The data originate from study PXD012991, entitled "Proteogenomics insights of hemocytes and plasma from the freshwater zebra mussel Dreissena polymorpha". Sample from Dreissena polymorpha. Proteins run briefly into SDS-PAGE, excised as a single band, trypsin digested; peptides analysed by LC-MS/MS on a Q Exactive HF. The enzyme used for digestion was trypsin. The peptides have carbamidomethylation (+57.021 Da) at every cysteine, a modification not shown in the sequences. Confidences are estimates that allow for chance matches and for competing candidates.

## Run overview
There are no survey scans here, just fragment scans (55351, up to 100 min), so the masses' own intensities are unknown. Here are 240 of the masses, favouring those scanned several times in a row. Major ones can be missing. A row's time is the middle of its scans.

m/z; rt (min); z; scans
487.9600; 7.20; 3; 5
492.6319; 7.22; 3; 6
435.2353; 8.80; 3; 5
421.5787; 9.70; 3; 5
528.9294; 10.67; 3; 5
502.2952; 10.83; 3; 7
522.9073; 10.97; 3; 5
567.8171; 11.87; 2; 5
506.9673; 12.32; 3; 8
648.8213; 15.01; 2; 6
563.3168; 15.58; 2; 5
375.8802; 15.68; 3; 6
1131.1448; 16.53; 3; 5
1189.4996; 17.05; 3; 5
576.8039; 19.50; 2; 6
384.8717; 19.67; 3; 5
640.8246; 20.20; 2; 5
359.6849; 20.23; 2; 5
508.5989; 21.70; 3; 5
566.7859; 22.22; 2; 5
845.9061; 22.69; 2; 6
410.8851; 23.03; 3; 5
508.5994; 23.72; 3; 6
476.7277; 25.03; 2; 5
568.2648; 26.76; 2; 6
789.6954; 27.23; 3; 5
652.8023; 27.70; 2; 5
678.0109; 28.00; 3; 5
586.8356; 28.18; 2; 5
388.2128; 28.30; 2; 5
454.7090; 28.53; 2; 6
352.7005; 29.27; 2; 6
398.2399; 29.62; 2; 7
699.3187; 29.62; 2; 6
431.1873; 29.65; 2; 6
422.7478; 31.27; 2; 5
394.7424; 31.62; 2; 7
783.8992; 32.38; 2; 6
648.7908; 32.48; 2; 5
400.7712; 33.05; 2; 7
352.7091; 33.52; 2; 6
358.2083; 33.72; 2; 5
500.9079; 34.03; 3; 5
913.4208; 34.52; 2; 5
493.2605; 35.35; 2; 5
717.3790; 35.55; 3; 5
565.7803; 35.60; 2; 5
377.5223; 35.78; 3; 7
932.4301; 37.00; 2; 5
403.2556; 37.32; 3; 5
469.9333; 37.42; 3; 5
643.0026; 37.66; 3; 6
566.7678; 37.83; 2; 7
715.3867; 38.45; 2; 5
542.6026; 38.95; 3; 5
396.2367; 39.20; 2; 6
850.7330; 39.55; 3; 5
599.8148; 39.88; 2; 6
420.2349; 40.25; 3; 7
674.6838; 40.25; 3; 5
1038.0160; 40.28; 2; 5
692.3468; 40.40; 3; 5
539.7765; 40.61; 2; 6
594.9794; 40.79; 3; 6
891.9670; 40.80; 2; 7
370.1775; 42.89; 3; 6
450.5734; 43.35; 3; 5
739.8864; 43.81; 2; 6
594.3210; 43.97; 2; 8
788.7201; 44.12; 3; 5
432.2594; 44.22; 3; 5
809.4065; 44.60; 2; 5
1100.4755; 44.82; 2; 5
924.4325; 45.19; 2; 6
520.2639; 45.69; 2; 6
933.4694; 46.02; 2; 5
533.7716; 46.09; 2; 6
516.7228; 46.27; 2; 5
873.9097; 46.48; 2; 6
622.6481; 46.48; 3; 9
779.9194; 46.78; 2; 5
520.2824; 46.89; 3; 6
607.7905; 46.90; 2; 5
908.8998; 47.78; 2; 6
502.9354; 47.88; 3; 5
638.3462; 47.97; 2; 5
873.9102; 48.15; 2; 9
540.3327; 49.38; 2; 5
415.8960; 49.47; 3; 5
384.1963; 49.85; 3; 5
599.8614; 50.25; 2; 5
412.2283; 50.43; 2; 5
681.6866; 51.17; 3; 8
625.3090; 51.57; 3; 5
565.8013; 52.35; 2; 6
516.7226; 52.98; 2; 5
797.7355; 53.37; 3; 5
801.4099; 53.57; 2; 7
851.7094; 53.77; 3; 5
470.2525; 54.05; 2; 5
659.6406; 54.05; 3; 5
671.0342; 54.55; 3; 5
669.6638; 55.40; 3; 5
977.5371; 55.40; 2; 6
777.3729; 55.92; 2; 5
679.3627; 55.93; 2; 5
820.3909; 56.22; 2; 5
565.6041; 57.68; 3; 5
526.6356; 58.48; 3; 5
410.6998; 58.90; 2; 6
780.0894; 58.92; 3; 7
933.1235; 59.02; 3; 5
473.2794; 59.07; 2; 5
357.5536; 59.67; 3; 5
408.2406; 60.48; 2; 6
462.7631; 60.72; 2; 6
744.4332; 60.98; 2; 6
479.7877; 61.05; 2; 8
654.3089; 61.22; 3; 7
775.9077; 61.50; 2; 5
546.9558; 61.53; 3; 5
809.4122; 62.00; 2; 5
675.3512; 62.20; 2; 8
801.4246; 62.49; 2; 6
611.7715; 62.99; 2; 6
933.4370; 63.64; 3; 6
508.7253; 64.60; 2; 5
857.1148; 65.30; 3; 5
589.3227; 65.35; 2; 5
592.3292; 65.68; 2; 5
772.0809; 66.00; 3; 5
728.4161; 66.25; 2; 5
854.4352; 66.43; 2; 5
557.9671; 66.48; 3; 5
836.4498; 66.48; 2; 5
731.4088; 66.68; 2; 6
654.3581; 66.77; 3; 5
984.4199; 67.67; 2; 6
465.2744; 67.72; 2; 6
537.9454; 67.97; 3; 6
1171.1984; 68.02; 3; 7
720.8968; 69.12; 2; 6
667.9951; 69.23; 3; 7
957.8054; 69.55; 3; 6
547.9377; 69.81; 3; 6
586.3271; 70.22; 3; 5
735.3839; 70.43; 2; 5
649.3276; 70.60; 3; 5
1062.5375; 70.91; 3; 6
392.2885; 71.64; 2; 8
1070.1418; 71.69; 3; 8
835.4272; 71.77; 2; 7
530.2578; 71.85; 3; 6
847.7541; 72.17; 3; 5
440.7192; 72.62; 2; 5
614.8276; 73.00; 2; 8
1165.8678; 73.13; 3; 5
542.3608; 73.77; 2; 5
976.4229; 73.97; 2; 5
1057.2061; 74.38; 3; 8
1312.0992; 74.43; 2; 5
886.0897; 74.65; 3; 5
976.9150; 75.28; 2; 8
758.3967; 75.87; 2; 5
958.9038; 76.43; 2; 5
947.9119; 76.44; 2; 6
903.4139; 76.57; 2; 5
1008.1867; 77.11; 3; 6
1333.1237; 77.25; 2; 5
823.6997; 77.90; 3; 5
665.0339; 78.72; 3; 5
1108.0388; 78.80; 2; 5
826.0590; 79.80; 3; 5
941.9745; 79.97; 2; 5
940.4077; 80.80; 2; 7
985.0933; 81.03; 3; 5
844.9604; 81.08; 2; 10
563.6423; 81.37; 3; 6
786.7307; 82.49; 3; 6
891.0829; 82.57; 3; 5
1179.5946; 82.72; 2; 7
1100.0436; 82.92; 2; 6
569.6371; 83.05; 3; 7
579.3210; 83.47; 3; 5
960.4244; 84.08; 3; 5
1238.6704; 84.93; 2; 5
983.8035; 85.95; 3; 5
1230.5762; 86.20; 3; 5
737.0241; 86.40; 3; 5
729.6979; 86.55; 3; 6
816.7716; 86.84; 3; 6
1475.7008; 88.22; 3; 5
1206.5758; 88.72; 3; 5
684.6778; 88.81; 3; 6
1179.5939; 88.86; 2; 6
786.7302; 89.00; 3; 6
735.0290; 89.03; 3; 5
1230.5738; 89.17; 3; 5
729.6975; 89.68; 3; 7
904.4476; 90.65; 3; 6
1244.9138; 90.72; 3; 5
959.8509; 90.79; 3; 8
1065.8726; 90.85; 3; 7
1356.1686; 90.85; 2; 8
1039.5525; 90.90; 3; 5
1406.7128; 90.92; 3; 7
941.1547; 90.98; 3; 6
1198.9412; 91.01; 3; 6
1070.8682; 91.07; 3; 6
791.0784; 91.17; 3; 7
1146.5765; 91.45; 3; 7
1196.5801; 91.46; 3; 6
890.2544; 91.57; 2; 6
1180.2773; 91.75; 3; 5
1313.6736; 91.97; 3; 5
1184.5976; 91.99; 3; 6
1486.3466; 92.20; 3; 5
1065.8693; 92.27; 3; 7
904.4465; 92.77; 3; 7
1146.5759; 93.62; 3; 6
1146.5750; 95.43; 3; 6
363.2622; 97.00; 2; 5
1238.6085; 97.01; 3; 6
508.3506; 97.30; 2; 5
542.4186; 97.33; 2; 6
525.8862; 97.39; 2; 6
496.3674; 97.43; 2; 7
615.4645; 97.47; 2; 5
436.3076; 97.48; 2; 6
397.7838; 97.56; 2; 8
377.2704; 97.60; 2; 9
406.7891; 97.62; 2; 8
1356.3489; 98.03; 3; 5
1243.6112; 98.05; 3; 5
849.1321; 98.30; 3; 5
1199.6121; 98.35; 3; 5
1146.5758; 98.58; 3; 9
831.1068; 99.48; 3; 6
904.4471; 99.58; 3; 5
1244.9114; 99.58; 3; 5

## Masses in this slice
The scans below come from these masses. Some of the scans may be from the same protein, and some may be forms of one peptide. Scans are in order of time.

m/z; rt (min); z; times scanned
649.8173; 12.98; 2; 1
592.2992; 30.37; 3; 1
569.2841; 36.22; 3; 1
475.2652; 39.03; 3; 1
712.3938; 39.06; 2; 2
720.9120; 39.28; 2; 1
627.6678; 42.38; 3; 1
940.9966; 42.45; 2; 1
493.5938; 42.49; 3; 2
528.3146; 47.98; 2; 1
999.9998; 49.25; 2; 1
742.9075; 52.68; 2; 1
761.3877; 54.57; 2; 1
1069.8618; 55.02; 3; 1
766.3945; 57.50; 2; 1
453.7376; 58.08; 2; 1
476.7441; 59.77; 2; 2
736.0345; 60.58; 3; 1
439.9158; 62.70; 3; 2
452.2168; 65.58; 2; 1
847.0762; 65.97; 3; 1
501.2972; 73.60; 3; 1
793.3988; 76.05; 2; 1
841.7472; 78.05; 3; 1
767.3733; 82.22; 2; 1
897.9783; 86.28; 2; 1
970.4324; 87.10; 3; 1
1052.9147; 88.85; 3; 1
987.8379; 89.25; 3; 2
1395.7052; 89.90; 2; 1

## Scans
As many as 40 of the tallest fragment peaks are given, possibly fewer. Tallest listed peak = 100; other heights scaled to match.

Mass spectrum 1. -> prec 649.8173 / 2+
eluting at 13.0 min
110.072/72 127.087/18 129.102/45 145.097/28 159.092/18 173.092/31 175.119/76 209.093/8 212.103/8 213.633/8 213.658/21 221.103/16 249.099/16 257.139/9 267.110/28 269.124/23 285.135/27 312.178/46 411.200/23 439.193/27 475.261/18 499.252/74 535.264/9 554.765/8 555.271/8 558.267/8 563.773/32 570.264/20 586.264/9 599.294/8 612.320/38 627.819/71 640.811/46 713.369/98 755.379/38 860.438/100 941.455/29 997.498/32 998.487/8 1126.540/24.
Assignment: TAEHFTHNSVR
Confidence in the match: 99%
Peak labels:
110.07 Imm-H
145.10 a2
173.09 b2
175.12 y1
249.10 internal EH-18
257.14 internal HF-28
267.11 internal EH
285.14 internal HF
411.20 a4
439.19 b4
475.26 y4
499.25 y8^2
554.77 y9-18^2
555.27 y9-18^2 M+1
558.27 a5
563.77 y9^2
586.26 b5
599.29 y10^2
612.32 y5
640.81 precursor-18^2
713.37 y6
860.44 y7
997.50 y8
1126.54 y9

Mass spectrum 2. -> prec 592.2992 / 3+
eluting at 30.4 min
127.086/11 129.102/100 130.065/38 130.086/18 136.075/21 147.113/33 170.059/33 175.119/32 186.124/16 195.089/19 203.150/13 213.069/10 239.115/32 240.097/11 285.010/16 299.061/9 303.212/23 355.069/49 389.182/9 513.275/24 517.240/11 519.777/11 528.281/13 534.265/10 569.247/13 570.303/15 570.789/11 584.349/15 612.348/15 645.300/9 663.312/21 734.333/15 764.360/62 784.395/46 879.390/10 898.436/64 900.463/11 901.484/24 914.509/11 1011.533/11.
Assignment: VREQVGDNITEQQMK
Confidence in the match: 99%
Peak labels:
129.10 y1-18
130.09 y1-17
147.11 y1
389.18 y3-17
513.28 b4
517.24 y4-17
534.27 y4
584.35 a5
612.35 b5
645.30 y5-18
663.31 y5
764.36 y6
784.40 b7
898.44 b8

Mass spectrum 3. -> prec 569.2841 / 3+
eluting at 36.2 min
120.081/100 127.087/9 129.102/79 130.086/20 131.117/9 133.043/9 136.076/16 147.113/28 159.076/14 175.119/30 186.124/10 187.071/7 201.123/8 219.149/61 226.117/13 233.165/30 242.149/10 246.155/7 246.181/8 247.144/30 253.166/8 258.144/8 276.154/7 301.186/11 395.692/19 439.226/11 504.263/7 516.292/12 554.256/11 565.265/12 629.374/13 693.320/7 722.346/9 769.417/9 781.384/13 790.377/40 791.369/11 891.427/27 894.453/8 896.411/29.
Assignment: FICGTQDIHKDLEK picked at isotope +2
Confidence in the match: 85%
Peak labels:
120.08 Imm-F
129.10 y1-18
130.09 y1-17
133.04 Imm-C(cam)
147.11 y1
233.17 a2
258.14 y2-18
276.15 y2
504.26 y4
722.35 y12^2
769.42 y6

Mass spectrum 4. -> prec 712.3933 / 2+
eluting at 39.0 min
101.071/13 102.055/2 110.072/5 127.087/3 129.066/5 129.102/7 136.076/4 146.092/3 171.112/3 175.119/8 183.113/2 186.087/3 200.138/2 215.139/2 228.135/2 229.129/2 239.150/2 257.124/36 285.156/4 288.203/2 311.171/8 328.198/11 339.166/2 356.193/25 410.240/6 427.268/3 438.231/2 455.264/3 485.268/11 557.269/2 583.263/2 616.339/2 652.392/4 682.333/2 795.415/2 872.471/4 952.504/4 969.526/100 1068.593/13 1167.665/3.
Assignment: AGQVVPGYGHAVLR
Confidence in the match: 99%
Peak labels:
101.07 a2
110.07 Imm-H
129.07 b2
136.08 Imm-Y
171.11 internal AV
175.12 y1
186.09 internal GQ
200.14 internal QV-28
228.14 internal QV
229.13 a3
257.12 b3
285.16 internal GQV
288.20 y2
328.20 a4
339.17 b4-17
356.19 b4
427.27 a5
438.23 b5-17
455.26 b5
485.27 y9^2
583.26 internal PGYGHA
616.34 b13-18^2
652.39 y6
872.47 y8
952.50 y9-17
969.53 y9
1068.59 y10
1167.67 y11

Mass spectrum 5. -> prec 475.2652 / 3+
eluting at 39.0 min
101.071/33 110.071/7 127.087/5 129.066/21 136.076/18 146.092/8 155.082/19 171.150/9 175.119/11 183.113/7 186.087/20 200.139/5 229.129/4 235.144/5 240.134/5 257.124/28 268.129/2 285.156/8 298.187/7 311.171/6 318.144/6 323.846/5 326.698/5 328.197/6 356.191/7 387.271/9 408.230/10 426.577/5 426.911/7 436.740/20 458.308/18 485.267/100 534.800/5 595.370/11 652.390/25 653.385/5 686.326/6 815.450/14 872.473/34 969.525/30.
The same neutral mass as scan 4, at another charge and at about the same time. Recurring here: scan 4's b2, b3, b4, y1, y6, y8, y9 and y9^2.
Assignment: AGQVVPGYGHAVLR
Confidence in the match: 99%
Peak labels:
101.07 a2
110.07 Imm-H
127.09 internal PG-28
129.07 b2
136.08 Imm-Y
155.08 internal PG
175.12 y1
186.09 internal GQ
229.13 a3
257.12 b3
285.16 internal GQV
298.19 y5^2
318.14 internal PGY
326.70 y6^2
328.20 a4
356.19 b4
387.27 y3
408.23 y7^2
436.74 y8^2
458.31 y4
485.27 y9^2
534.80 y10^2
595.37 y5
652.39 y6
815.45 y7
872.47 y8
969.53 y9

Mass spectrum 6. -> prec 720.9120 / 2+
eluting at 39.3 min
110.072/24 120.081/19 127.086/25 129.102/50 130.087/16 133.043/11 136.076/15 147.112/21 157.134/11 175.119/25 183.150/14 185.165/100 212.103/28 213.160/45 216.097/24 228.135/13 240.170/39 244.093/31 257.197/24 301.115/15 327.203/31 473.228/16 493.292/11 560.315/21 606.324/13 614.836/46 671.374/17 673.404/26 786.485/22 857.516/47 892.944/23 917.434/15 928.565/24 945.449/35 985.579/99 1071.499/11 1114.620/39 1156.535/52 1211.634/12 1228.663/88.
Assignment: VINEGAALLRQEK
Confidence in the match: 99%
Peak labels:
129.10 y1-18
130.09 y1-17
147.11 y1
185.17 a2
213.16 b2
216.10 internal NE-28
228.14 internal IN
244.09 internal NE
301.12 internal NEG
327.20 b3
493.29 y9^2
560.32 y4
606.32 y11-17^2
614.84 y11^2
671.37 y12^2
673.40 y5
786.49 y6
857.52 y7
928.57 y8
985.58 y9
1114.62 y10
1211.63 y11-17
1228.66 y11

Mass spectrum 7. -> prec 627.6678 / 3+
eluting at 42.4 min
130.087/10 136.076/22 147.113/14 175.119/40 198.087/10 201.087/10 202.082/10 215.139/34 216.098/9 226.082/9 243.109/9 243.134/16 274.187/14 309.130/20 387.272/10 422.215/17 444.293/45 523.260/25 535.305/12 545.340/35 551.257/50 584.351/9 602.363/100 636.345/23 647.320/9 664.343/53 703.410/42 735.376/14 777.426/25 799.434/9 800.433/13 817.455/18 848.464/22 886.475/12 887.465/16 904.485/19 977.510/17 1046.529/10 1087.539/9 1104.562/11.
Assignment: LENGHIIAESNTGTGLVR
Confidence in the match: 99%
Peak labels:
175.12 y1
198.09 internal NT-18
201.09 internal AE
202.08 internal SN
215.14 a2
216.10 internal NT
243.13 b2
274.19 y2
309.13 internal NGH
387.27 y3
422.22 internal NGHI
444.29 y4
523.26 a5
545.34 y5
551.26 b5
584.35 y6-18
602.36 y6
636.35 a6
647.32 b6-17
664.34 b6
703.41 y7
777.43 b7
800.43 y8-17
817.46 y8
848.46 b8
886.48 y9-18
887.47 y9-17
904.49 y9
977.51 b9
1046.53 b10-18
1087.54 y11-17
1104.56 y11

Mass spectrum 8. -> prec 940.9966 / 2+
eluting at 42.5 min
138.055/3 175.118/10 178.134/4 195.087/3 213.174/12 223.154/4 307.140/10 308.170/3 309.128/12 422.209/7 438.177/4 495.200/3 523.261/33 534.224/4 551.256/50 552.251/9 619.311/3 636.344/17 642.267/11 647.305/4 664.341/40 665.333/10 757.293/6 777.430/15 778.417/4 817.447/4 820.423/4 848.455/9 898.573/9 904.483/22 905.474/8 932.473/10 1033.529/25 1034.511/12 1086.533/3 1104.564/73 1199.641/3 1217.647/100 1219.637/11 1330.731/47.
Same neutral mass as scan 7, in a different charge state and at about the same time. The peaks in common include that scan's b5, b6, b7, b8, y1, y8, y9 and y11.
Assignment: LENGHIIAESNTGTGLVR
Confidence in the match: 90%
Peak labels:
175.12 y1
195.09 internal GH
308.17 internal GHI
309.13 internal NGH
523.26 a5
534.22 b5-17
551.26 b5
636.34 a6
664.34 b6
777.43 b7
817.45 y8
848.46 b8
904.48 y9
932.47 precursor-17^2
1033.53 y10
1104.56 y11
1199.64 y12-18
1217.65 y12
1330.73 y13

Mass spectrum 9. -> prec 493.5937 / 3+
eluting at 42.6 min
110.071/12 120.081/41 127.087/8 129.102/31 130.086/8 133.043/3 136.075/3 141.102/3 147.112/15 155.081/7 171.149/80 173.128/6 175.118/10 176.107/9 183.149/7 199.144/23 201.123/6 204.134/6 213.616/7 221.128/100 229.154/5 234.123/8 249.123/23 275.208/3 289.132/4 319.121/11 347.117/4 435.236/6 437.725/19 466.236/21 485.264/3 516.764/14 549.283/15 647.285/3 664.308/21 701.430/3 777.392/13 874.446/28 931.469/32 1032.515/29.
Assignment: VVTFTGPLDNCKK
Confidence in the match: 99%
Peak labels:
120.08 Imm-F
127.09 internal GP-28
129.10 y1-18
130.09 y1-17
133.04 Imm-C(cam)
147.11 y1
155.08 internal GP
171.15 a2
173.13 internal VT-28
199.14 b2
201.12 internal VT
221.13 internal TF-28
249.12 internal TF
275.21 y2
289.13 internal CK
435.24 y3
437.73 y7^2
466.24 y8^2
516.76 y9^2
549.28 y4
647.29 y5-17
664.31 y5
777.39 y6
874.45 y7
931.47 y8
1032.52 y9

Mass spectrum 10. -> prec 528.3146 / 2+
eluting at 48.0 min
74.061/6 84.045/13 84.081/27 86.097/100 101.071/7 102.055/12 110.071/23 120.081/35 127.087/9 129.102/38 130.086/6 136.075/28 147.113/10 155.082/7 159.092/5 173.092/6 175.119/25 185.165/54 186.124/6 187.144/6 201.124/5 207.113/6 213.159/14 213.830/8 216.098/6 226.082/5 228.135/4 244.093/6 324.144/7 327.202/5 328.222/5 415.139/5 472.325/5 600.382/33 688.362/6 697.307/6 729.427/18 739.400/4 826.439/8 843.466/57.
Compared with scan 6, the neutral mass is about 385.19 Da lighter. Shared peaks include scan 6's b2 and b3. Shifted by that mass: that scan's y4 to 175.12 (y1 here), y7 to 472.33 (y4 here), y9 to 600.38 (y6 here), y10 to 729.43 (y7 here), y11 to 843.47 (y8 here).
Assignment: VINEGAALLR
Confidence in the match: 99%
Peak labels:
84.05 Imm-E-18
86.10 Imm-L/I
102.06 Imm-E
175.12 y1
185.17 a2
213.16 b2
216.10 internal NE-28
226.08 internal NE-18
228.14 internal IN
244.09 internal NE
327.20 b3
472.33 y4
600.38 y6
729.43 y7
826.44 y8-17
843.47 y8

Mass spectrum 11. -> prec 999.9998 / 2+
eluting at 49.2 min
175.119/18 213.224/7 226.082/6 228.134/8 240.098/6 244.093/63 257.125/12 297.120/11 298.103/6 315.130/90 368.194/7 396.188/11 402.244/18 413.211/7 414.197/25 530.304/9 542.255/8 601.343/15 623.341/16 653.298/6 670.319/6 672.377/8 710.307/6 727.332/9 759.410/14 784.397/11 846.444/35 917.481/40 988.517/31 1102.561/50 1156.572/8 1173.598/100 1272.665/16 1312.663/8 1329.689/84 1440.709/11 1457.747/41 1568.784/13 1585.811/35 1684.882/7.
Assignment: NEAVQQGVANAASSAAQGAVR
Confidence in the match: 99%
Peak labels:
175.12 y1
226.08 b2-18
228.13 internal VQ
244.09 b2
257.13 internal QQ
297.12 b3-18
298.10 b3-17
315.13 b3
396.19 b4-18
402.24 y4
414.20 b4
530.30 y5
542.26 b5
601.34 y6
670.32 b6
672.38 y7
710.31 b7-17
727.33 b7
759.41 y8
784.40 y17-18^2
846.44 y9
917.48 y10
988.52 y11
1102.56 y12
1156.57 y13-17
1173.60 y13
1272.67 y14
1312.66 y15-17
1329.69 y15
1440.71 y16-17
1457.75 y16
1568.78 y17-17
1585.81 y17
1684.88 y18

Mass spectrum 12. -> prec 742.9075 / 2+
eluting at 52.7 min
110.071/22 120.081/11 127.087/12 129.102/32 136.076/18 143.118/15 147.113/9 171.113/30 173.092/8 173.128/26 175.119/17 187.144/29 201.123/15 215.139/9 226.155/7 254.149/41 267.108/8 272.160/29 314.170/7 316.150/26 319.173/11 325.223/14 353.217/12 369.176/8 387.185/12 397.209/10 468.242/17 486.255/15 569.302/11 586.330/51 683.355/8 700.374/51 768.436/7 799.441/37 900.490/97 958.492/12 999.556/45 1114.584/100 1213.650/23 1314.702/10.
Assignment: VATVDVTVNPGLSGR
Confidence in the match: 99%
Peak labels:
143.12 a2
171.11 b2
173.09 internal AT
173.13 internal TV-28
175.12 y1
201.12 internal TV
254.15 b3-18
272.16 b3
314.17 internal VDV
316.15 internal TVD
319.17 y3
353.22 b4-18
387.19 internal ATVD
468.24 b5-18
486.26 b5
569.30 y6-17
586.33 y6
700.37 y7
799.44 y8
900.49 y9
999.56 y10
1114.58 y11
1213.65 y12
1314.70 y13

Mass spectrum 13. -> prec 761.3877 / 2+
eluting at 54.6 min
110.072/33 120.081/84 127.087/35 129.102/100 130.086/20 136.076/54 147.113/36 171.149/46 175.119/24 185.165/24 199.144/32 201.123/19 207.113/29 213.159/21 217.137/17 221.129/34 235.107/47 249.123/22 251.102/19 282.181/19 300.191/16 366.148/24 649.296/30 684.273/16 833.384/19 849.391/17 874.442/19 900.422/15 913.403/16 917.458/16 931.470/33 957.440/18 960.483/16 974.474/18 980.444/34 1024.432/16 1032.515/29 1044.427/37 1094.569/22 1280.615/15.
Assignment: not identified

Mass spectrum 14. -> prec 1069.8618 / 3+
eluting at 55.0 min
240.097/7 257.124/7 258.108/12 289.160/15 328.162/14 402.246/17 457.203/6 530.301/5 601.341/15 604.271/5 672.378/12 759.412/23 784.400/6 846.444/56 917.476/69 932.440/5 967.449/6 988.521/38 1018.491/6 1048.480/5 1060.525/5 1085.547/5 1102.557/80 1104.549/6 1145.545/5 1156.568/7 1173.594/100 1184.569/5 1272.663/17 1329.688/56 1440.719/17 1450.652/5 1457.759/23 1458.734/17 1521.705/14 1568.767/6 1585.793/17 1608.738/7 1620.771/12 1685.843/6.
Assignment: AQQEFATGVM[Oxidation]KNEAVQQGVANAASSAAQGAVR picked at isotope +2
Confidence in the match: 98%
Peak labels:
240.10 internal QE-18
257.12 internal QQ
258.11 internal QE
328.16 b3
402.25 y4
457.20 b4
530.30 y5
601.34 y6
604.27 b5
672.38 y7
759.41 y8
784.40 y17-18^2
846.44 y9
917.48 y10
932.44 b9
967.45 b18^2
988.52 y11
1085.55 y12-17
1102.56 y12
1156.57 y13-17
1173.59 y13
1272.66 y14
1329.69 y15
1440.72 y16-17
1450.65 b13
1457.76 y16
1521.71 b14
1568.77 y17-17
1585.79 y17
1620.77 b15

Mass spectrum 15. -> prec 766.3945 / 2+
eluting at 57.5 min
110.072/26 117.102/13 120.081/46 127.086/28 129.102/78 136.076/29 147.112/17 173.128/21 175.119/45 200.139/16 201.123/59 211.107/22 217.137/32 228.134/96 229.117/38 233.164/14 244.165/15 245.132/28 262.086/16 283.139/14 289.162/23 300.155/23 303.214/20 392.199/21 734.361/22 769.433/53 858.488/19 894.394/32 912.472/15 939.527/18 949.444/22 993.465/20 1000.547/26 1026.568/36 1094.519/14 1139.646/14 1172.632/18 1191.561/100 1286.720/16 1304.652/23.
Assignment: VQLPTVCGVCGSVR
Confidence in the match: 90%
Peak labels:
175.12 y1
200.14 a2
211.11 b2-17
228.13 b2
734.36 y7
894.39 y8
993.47 y9
1094.52 y10
1191.56 y11
1304.65 y12
Another precursor seems to contribute: MIFISGIPNAKPSR, charge 2, m/z 765.92; its peaks: b2 245.13, b3 392.20, y7 769.43, y10 1026.57, y12 1286.72

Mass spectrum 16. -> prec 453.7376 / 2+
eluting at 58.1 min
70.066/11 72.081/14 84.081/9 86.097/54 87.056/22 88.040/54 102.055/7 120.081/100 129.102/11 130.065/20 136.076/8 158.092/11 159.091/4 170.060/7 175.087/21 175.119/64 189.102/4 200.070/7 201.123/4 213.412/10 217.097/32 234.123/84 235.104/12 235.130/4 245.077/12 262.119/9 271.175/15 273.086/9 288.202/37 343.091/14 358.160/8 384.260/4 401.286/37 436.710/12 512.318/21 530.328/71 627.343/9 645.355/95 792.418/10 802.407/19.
Assignment: NFDELLR
Confidence in the match: 99%
Peak labels:
86.10 Imm-L/I
87.06 a1
88.04 Imm-D
102.06 Imm-E
120.08 Imm-F
158.09 y1-17
175.12 y1
234.12 a2
245.08 internal DE
262.12 b2
271.18 y2-17
288.20 y2
358.16 internal DEL
384.26 y3-17
401.29 y3
512.32 y4-18
530.33 y4
627.34 y5-18
645.36 y5
792.42 y6

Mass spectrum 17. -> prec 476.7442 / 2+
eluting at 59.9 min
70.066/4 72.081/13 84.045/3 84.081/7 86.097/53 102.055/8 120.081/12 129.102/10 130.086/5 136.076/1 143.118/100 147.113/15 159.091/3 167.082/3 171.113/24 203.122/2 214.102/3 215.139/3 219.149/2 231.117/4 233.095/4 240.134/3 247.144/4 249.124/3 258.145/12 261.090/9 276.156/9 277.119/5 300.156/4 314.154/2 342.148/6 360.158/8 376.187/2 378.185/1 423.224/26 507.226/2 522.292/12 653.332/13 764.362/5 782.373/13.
Assignment: GLEMVFEK
Confidence in the match: 99%
Peak labels:
72.08 Imm-V
84.05 Imm-E-18
84.08 Imm-K-17
86.10 Imm-L/I
102.06 Imm-E
120.08 Imm-F
129.10 y1-18
130.09 y1-17
143.12 a2
147.11 y1
171.11 b2
203.12 internal MV-28
219.15 internal VF-28
231.12 internal MV
233.10 internal EM-28
247.14 internal VF
249.12 internal FE-28
258.15 y2-18
261.09 internal EM
276.16 y2
277.12 internal FE
300.16 b3
342.15 internal EMV-18
360.16 internal EMV
376.19 internal VFE
378.19 internal MVF
423.22 y3
507.23 internal EMVF
522.29 y4
653.33 y5
764.36 y6-18
782.37 y6

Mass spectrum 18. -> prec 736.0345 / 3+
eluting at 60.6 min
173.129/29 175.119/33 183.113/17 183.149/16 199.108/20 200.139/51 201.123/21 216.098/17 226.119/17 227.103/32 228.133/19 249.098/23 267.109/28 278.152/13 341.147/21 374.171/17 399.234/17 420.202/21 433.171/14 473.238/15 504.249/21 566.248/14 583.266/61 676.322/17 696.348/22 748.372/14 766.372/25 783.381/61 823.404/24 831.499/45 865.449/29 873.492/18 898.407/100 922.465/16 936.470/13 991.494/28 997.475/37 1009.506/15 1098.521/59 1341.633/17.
Assignment: AEHGK[Carbamyl]TVVGSVTVDSIYGGMR
Confidence in the match: 90%
Peak labels:
173.13 internal TV-28
175.12 y1
183.11 internal TV-18
201.12 internal TV
249.10 internal EH-18
267.11 internal EH
420.20 y4
583.27 y5
696.35 y6
748.37 b7-18
783.38 y7
865.45 b8
898.41 y8
922.47 b9
991.49 b10-18
997.48 y9
1009.51 b10
1098.52 y10
1341.63 y13

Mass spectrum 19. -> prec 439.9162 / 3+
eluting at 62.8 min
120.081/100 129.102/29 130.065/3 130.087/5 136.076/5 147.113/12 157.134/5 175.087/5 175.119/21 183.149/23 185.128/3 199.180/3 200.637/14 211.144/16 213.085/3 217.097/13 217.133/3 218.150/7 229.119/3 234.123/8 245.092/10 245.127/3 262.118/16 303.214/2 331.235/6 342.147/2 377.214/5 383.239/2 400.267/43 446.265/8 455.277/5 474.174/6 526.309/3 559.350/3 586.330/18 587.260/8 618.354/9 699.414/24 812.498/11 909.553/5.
Assignment: FNFPIIADPKR
Confidence in the match: 99%
Peak labels:
120.08 Imm-F
157.13 internal IA-28
175.12 y1
183.15 internal PI-28
185.13 internal IA
200.64 y3^2
211.14 internal PI
213.09 internal DP
217.13 internal FP-28
234.12 a2
245.09 b2-17
245.13 internal FP
262.12 b2
303.21 y2
383.24 y3-17
400.27 y3
455.28 y8^2
586.33 y5
699.41 y6
812.50 y7
909.55 y8

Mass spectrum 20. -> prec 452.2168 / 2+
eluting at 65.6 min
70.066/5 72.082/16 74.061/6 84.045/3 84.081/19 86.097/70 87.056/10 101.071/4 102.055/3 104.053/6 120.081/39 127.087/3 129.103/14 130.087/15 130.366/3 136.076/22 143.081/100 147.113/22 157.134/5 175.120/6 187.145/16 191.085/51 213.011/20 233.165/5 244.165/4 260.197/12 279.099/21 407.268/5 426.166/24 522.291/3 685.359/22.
Assignment: SMYDFLK
Confidence in the match: 99%
Peak labels:
84.08 Imm-K-17
86.10 Imm-L/I
104.05 Imm-M
120.08 Imm-F
129.10 y1-18
130.09 y1-17
136.08 Imm-Y
147.11 y1
191.09 a2
260.20 y2
279.10 internal YD
407.27 y3
426.17 internal YDF
522.29 y4
685.36 y5

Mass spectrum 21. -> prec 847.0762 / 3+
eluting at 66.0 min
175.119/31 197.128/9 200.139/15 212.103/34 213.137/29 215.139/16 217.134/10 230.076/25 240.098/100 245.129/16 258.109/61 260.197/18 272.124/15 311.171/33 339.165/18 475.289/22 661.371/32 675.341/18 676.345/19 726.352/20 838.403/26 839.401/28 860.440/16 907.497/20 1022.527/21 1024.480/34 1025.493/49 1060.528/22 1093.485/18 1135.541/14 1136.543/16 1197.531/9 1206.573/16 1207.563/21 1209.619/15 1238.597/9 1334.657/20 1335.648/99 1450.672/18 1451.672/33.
Assignment: EQVGDNITEQQM[Oxidation]KDFVWNTLK
Confidence in the match: 90%
Peak labels:
240.10 b2-18
258.11 b2
260.20 y2
272.12 internal VGD
339.17 b3-18
475.29 y4
661.37 y5
839.40 b8-18
907.50 y7
1022.53 y8

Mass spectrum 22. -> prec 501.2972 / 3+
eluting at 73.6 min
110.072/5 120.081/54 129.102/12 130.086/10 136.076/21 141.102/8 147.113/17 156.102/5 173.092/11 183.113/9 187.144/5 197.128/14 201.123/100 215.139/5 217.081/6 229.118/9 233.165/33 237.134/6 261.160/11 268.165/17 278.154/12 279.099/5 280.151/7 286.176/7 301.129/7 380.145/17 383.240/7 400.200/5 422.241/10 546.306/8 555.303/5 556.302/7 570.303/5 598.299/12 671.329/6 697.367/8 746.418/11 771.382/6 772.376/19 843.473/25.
Assignment: FLITALPSIYHVK
Confidence in the match: 99%
Peak labels:
110.07 Imm-H
120.08 Imm-F
129.10 y1-18
130.09 y1-17
136.08 Imm-Y
147.11 y1
173.09 internal TA
183.11 internal SI-18
187.14 internal IT-28
197.13 internal IT-18
201.12 internal SI
215.14 internal IT
233.17 a2
237.13 internal HV
261.16 b2
268.17 internal ITA-18
286.18 internal ITA
301.13 internal YH
383.24 y3
400.20 internal YHV
422.24 y7^2
546.31 y4
598.30 internal PSIYH
697.37 internal PSIYHV
746.42 y6
843.47 y7

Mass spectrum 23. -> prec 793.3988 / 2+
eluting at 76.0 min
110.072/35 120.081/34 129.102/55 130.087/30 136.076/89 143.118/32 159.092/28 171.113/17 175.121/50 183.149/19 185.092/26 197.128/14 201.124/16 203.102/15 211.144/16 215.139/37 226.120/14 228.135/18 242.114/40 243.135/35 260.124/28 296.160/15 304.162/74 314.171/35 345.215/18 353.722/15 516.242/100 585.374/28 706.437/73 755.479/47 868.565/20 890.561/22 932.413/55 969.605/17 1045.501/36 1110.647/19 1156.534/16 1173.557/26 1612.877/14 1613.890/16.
Assignment: ELAVQLGMLDPDER
Confidence in the match: 99%
Peak labels:
175.12 y1
215.14 a2
243.14 b2
296.16 b3-18
304.16 y2
314.17 b3
516.24 y4
932.41 y8
1045.50 y9
1156.53 y10-17
1173.56 y10

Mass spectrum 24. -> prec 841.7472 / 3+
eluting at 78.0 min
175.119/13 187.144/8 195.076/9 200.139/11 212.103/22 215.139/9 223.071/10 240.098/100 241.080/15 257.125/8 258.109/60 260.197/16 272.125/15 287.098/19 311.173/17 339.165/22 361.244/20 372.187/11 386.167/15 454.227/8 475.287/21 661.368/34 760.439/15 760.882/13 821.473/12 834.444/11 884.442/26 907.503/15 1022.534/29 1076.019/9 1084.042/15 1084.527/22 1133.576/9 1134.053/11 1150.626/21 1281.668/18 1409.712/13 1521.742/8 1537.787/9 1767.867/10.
Against scan 21, this peptide measures about 15.99 Da lighter. Recurring here: that scan's b2, y2, y4, y5, y7 and y8.
Assignment: EQVGDNITEQQMKDFVWNTLK
Confidence in the match: 99%
Peak labels:
187.14 internal IT-28
215.14 internal IT
240.10 b2-18
241.08 b2-17
257.13 internal QQ
258.11 b2
260.20 y2
272.13 internal VGD
287.10 internal GDN
339.17 b3-18
361.24 y3
386.17 internal EQQ
475.29 y4
661.37 y5
760.44 y6
760.88 y12-17^2
884.44 y14^2
907.50 y7
1022.53 y8
1133.58 y19^2
1150.63 y9
1281.67 y10
1409.71 y11
1537.79 y12
1767.87 y14

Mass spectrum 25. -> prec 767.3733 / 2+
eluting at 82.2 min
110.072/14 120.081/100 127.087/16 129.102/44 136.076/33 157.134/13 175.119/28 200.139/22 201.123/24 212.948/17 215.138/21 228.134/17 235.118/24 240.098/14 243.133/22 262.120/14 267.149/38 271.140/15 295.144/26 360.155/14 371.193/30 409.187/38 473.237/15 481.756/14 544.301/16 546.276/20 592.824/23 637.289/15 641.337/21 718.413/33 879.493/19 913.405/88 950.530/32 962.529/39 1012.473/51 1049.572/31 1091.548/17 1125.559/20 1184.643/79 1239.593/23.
Assignment: FFNLVFEEEFGR
Confidence in the match: 99%
Peak labels:
120.08 Imm-F
175.12 y1
267.15 a2
295.14 b2
409.19 b3
637.29 y5
913.41 y7
1012.47 y8
1125.56 y9
1239.59 y10

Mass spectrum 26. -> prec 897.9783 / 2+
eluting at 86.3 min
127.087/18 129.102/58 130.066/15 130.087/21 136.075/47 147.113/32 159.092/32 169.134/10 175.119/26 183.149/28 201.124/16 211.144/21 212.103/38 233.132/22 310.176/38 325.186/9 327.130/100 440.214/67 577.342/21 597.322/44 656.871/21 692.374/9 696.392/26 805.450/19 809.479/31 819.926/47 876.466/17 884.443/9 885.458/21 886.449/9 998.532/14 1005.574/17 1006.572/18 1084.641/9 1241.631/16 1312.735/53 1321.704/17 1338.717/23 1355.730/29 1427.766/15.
Assignment: [Carbamyl]-LPNDPMFKLVSSLYK
Confidence in the match: 75%
Peak labels:
129.10 a1
130.09 y1-17
136.08 Imm-Y
147.11 y1
201.12 internal SL
212.10 internal PN
310.18 y2
327.13 internal PND
597.32 y5
656.87 y11^2
696.39 y6
809.48 y7
819.93 y14^2
1084.64 y9
1312.74 y11
1427.77 y12

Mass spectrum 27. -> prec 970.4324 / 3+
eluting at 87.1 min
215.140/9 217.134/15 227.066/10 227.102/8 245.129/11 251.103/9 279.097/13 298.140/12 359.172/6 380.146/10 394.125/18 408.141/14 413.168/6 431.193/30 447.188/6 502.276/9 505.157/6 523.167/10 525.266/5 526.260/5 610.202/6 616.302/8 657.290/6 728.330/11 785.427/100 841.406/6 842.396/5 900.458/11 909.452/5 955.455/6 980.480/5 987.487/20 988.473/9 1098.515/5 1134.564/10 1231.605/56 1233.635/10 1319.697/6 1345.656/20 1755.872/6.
Assignment: [Acetyl]-SDYDSNPFADPEAINPFSDPSVQQAR
Confidence in the match: 90%
Peak labels:
217.13 internal PF-28
227.07 b2-18
227.10 internal PE
245.13 internal PF
251.10 internal DY-28
279.10 internal DY
298.14 internal PEA
359.17 internal NPF
380.15 a3
394.13 internal DYD
408.14 b3
413.17 internal ADPE
431.19 internal PFAD
447.19 internal PFSD
502.28 y4
505.16 b4-18
523.17 b4
525.27 internal PEAIN
610.20 b5
616.30 y11^2
657.29 internal PFADPE
785.43 y7
900.46 y8
987.49 y9
1134.56 y10
1231.61 y11
1345.66 y12
1755.87 y16

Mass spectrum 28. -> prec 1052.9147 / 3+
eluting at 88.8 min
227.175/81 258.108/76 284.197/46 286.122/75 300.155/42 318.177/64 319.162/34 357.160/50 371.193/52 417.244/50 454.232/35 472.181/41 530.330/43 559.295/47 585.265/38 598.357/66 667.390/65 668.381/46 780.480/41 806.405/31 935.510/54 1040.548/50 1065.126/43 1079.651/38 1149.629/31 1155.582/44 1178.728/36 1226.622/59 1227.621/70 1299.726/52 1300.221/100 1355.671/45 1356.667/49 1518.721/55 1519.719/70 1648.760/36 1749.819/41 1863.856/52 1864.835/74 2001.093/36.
Assignment: unidentified
Part of the spectrum fits: ILGEATMYADNIDTEYEADMELHLVNGK, charge 3, m/z 1052.48; its peaks: b2 227.18, b3 284.20, y3 318.18, y4 417.24, y5 530.33, y6 667.39, y10 1155.58, y11 1226.62, y12 1355.67, y13 1518.72

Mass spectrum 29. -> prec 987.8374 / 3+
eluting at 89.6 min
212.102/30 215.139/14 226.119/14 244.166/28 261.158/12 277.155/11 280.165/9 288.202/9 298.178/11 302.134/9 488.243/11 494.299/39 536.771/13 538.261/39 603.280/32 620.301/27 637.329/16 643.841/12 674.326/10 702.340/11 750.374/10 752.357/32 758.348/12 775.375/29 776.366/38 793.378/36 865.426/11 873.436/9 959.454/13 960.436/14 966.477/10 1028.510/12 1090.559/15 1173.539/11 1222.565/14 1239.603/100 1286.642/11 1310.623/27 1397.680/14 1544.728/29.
Assignment: [Carbamyl]-KSQTTGFPSLITIFSAPNYLDVYNNK
Confidence in the match: 65%
Close rivals: K[Carbamyl]SQTTGFPSLITIFSAPNYLDVYNNK (25%)
Peak labels for the leading candidate:
212.10 internal PN
215.14 internal IT
261.16 y2
277.16 internal YL
280.17 internal PSL-18
298.18 internal PSL
488.24 b4
536.77 b10-18^2
538.26 y4
603.28 internal PNYLD
620.30 y10^2
637.33 y5
643.84 b12-18^2
702.34 internal PNYLDV
752.36 y6
775.38 b7-18
776.37 b7-17
793.38 b7
865.43 y7
959.45 b9-18
960.44 b9-17
1028.51 y8
1090.56 b10
1222.57 y10-17
1239.60 y10
1310.62 y11
1397.68 y12
1544.73 y13

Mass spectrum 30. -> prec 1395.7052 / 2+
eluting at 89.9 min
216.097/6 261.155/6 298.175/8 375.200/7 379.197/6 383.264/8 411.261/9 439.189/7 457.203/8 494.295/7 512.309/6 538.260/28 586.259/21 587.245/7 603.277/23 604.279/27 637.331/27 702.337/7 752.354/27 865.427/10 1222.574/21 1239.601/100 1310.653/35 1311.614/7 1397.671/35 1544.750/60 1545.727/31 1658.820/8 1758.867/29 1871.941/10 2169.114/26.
Assignment: SQTTGFPSLITIFSAPNYLDVYNNK
Confidence in the match: 99%
Peak labels:
216.10 b2
261.16 y2
298.18 internal PSL
375.20 y3
411.26 internal PSLI
457.20 b5-18
512.31 internal PSLIT
538.26 y4
603.28 internal PNYLD
604.28 b6-18
637.33 y5
752.35 y6
865.43 y7
1222.57 y10-17
1239.60 y10
1310.65 y11
1397.67 y12
1544.75 y13
1758.87 y15
1871.94 y16
2169.11 y19

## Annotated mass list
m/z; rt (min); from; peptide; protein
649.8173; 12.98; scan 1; TAEHFTHNSVR; Serine/threonine-protein phosphatase (A0A9D4LSF6)
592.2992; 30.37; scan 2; VREQVGDNITEQQMK; Citrate synthase (A0A9D4NHY0)
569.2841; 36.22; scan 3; FICGTQDIHKDLEK picked at isotope +2; 2-amino-3-ketobutyrate coenzyme A ligase, mitochondrial (A0A9D4MWQ9)
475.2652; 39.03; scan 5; AGQVVPGYGHAVLR; Citrate synthase (A0A9D4NHY0)
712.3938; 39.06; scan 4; AGQVVPGYGHAVLR; Citrate synthase (A0A9D4NHY0)
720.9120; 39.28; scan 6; VINEGAALLRQEK; Serine/threonine-protein phosphatase (A0A9D4LSF6)
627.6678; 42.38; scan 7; LENGHIIAESNTGTGLVR; Laminin G domain-containing protein (A0A9D4I9K3)
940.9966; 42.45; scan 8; LENGHIIAESNTGTGLVR; Laminin G domain-containing protein (A0A9D4I9K3)
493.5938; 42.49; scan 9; VVTFTGPLDNCKK; Uncharacterized protein (A0A9D4C997)
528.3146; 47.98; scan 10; VINEGAALLR; Serine/threonine-protein phosphatase (A0A9D4LSF6)
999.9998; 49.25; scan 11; NEAVQQGVANAASSAAQGAVR; Secretory carrier-associated membrane protein (A0A9D4KBR6)
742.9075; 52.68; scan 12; VATVDVTVNPGLSGR; Thioredoxin domain-containing protein (A0A9D4BW16)
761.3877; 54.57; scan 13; unknown; -
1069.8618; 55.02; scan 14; AQQEFATGVM[Oxidation]KNEAVQQGVANAASSAAQGAVR picked at isotope +2; Secretory carrier-associated membrane protein (A0A9D4KBR6)
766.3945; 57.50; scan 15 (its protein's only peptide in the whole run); VQLPTVCGVCGSVR; VWFD domain-containing protein (A0A9D3YA56) (rests on one peptide)
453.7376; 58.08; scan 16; NFDELLR; Thioredoxin domain-containing protein (A0A9D4F9Z3)
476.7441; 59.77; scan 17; GLEMVFEK; Uncharacterized protein (A0A9D4C997)
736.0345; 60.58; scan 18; AEHGK[Carbamyl]TVVGSVTVDSIYGGMR; Citrate synthase (A0A9D4NHY0)
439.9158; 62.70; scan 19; FNFPIIADPKR; Thioredoxin domain-containing protein (A0A9D4F9Z3)
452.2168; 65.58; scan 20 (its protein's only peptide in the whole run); SMYDFLK; Uncharacterized protein (A0A9D4H9L0) (rests on one peptide)
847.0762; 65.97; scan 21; EQVGDNITEQQM[Oxidation]KDFVWNTLK; Citrate synthase (A0A9D4NHY0)
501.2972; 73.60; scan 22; FLITALPSIYHVK; Thioredoxin domain-containing protein (A0A9D4BW16)
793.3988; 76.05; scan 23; ELAVQLGMLDPDER; Thioredoxin domain-containing protein (A0A9D4F9Z3)
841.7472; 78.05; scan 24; EQVGDNITEQQMKDFVWNTLK; Citrate synthase (A0A9D4NHY0)
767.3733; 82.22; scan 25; FFNLVFEEEFGR; Eukaryotic translation initiation factor 3 subunit I (A0A9D4HBJ0)
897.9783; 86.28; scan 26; [Carbamyl]-LPNDPMFKLVSSLYK (uncertain); Citrate synthase (A0A9D4NHY0), if the peptide is right
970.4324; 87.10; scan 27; [Acetyl]-SDYDSNPFADPEAINPFSDPSVQQAR; Secretory carrier-associated membrane protein (A0A9D4KBR6)
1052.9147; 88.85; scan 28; unknown; -
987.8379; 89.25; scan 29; [Carbamyl]-KSQTTGFPSLITIFSAPNYLDVYNNK (site uncertain); Serine/threonine-protein phosphatase (A0A9D4LSF6)
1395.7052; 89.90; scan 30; SQTTGFPSLITIFSAPNYLDVYNNK; Serine/threonine-protein phosphatase (A0A9D4LSF6)

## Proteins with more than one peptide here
- Scans 1, 6, 10, 29 and 30: 5 peptides of Serine/threonine-protein phosphatase (DPMN_027203, A0A9D4LSF6). These scans cover residues 61-73, 241-251 and 290-315 of its 383 residues.
- Scans 2, 4, 5, 18, 21 and 24: 4 peptides of Citrate synthase (DPMN_018783, A0A9D4NHY0). These scans cover residues 52-72 and 316-352 of its 467 residues. Scan 26 may belong here too.
- Scans 9 and 17: 2 peptides of Uncharacterized protein (DPMN_062233, A0A9D4C997). These scans cover residues 18-38 of its 60 residues.
- Scans 11, 14 and 27: 3 peptides of Secretory carrier-associated membrane protein (DPMN_110234, A0A9D4KBR6). These scans cover residues 2-27 and 299-330 of its 341 residues.
- Scans 12 and 22: 2 peptides of Thioredoxin domain-containing protein (DPMN_071794, A0A9D4BW16). These scans cover residues 76-103 of its 284 residues.
- Scans 16, 19 and 23: 3 peptides of Thioredoxin domain-containing protein (DPMN_148507, A0A9D4F9Z3). These scans cover residues 99-123 and 157-163 of its 227 residues.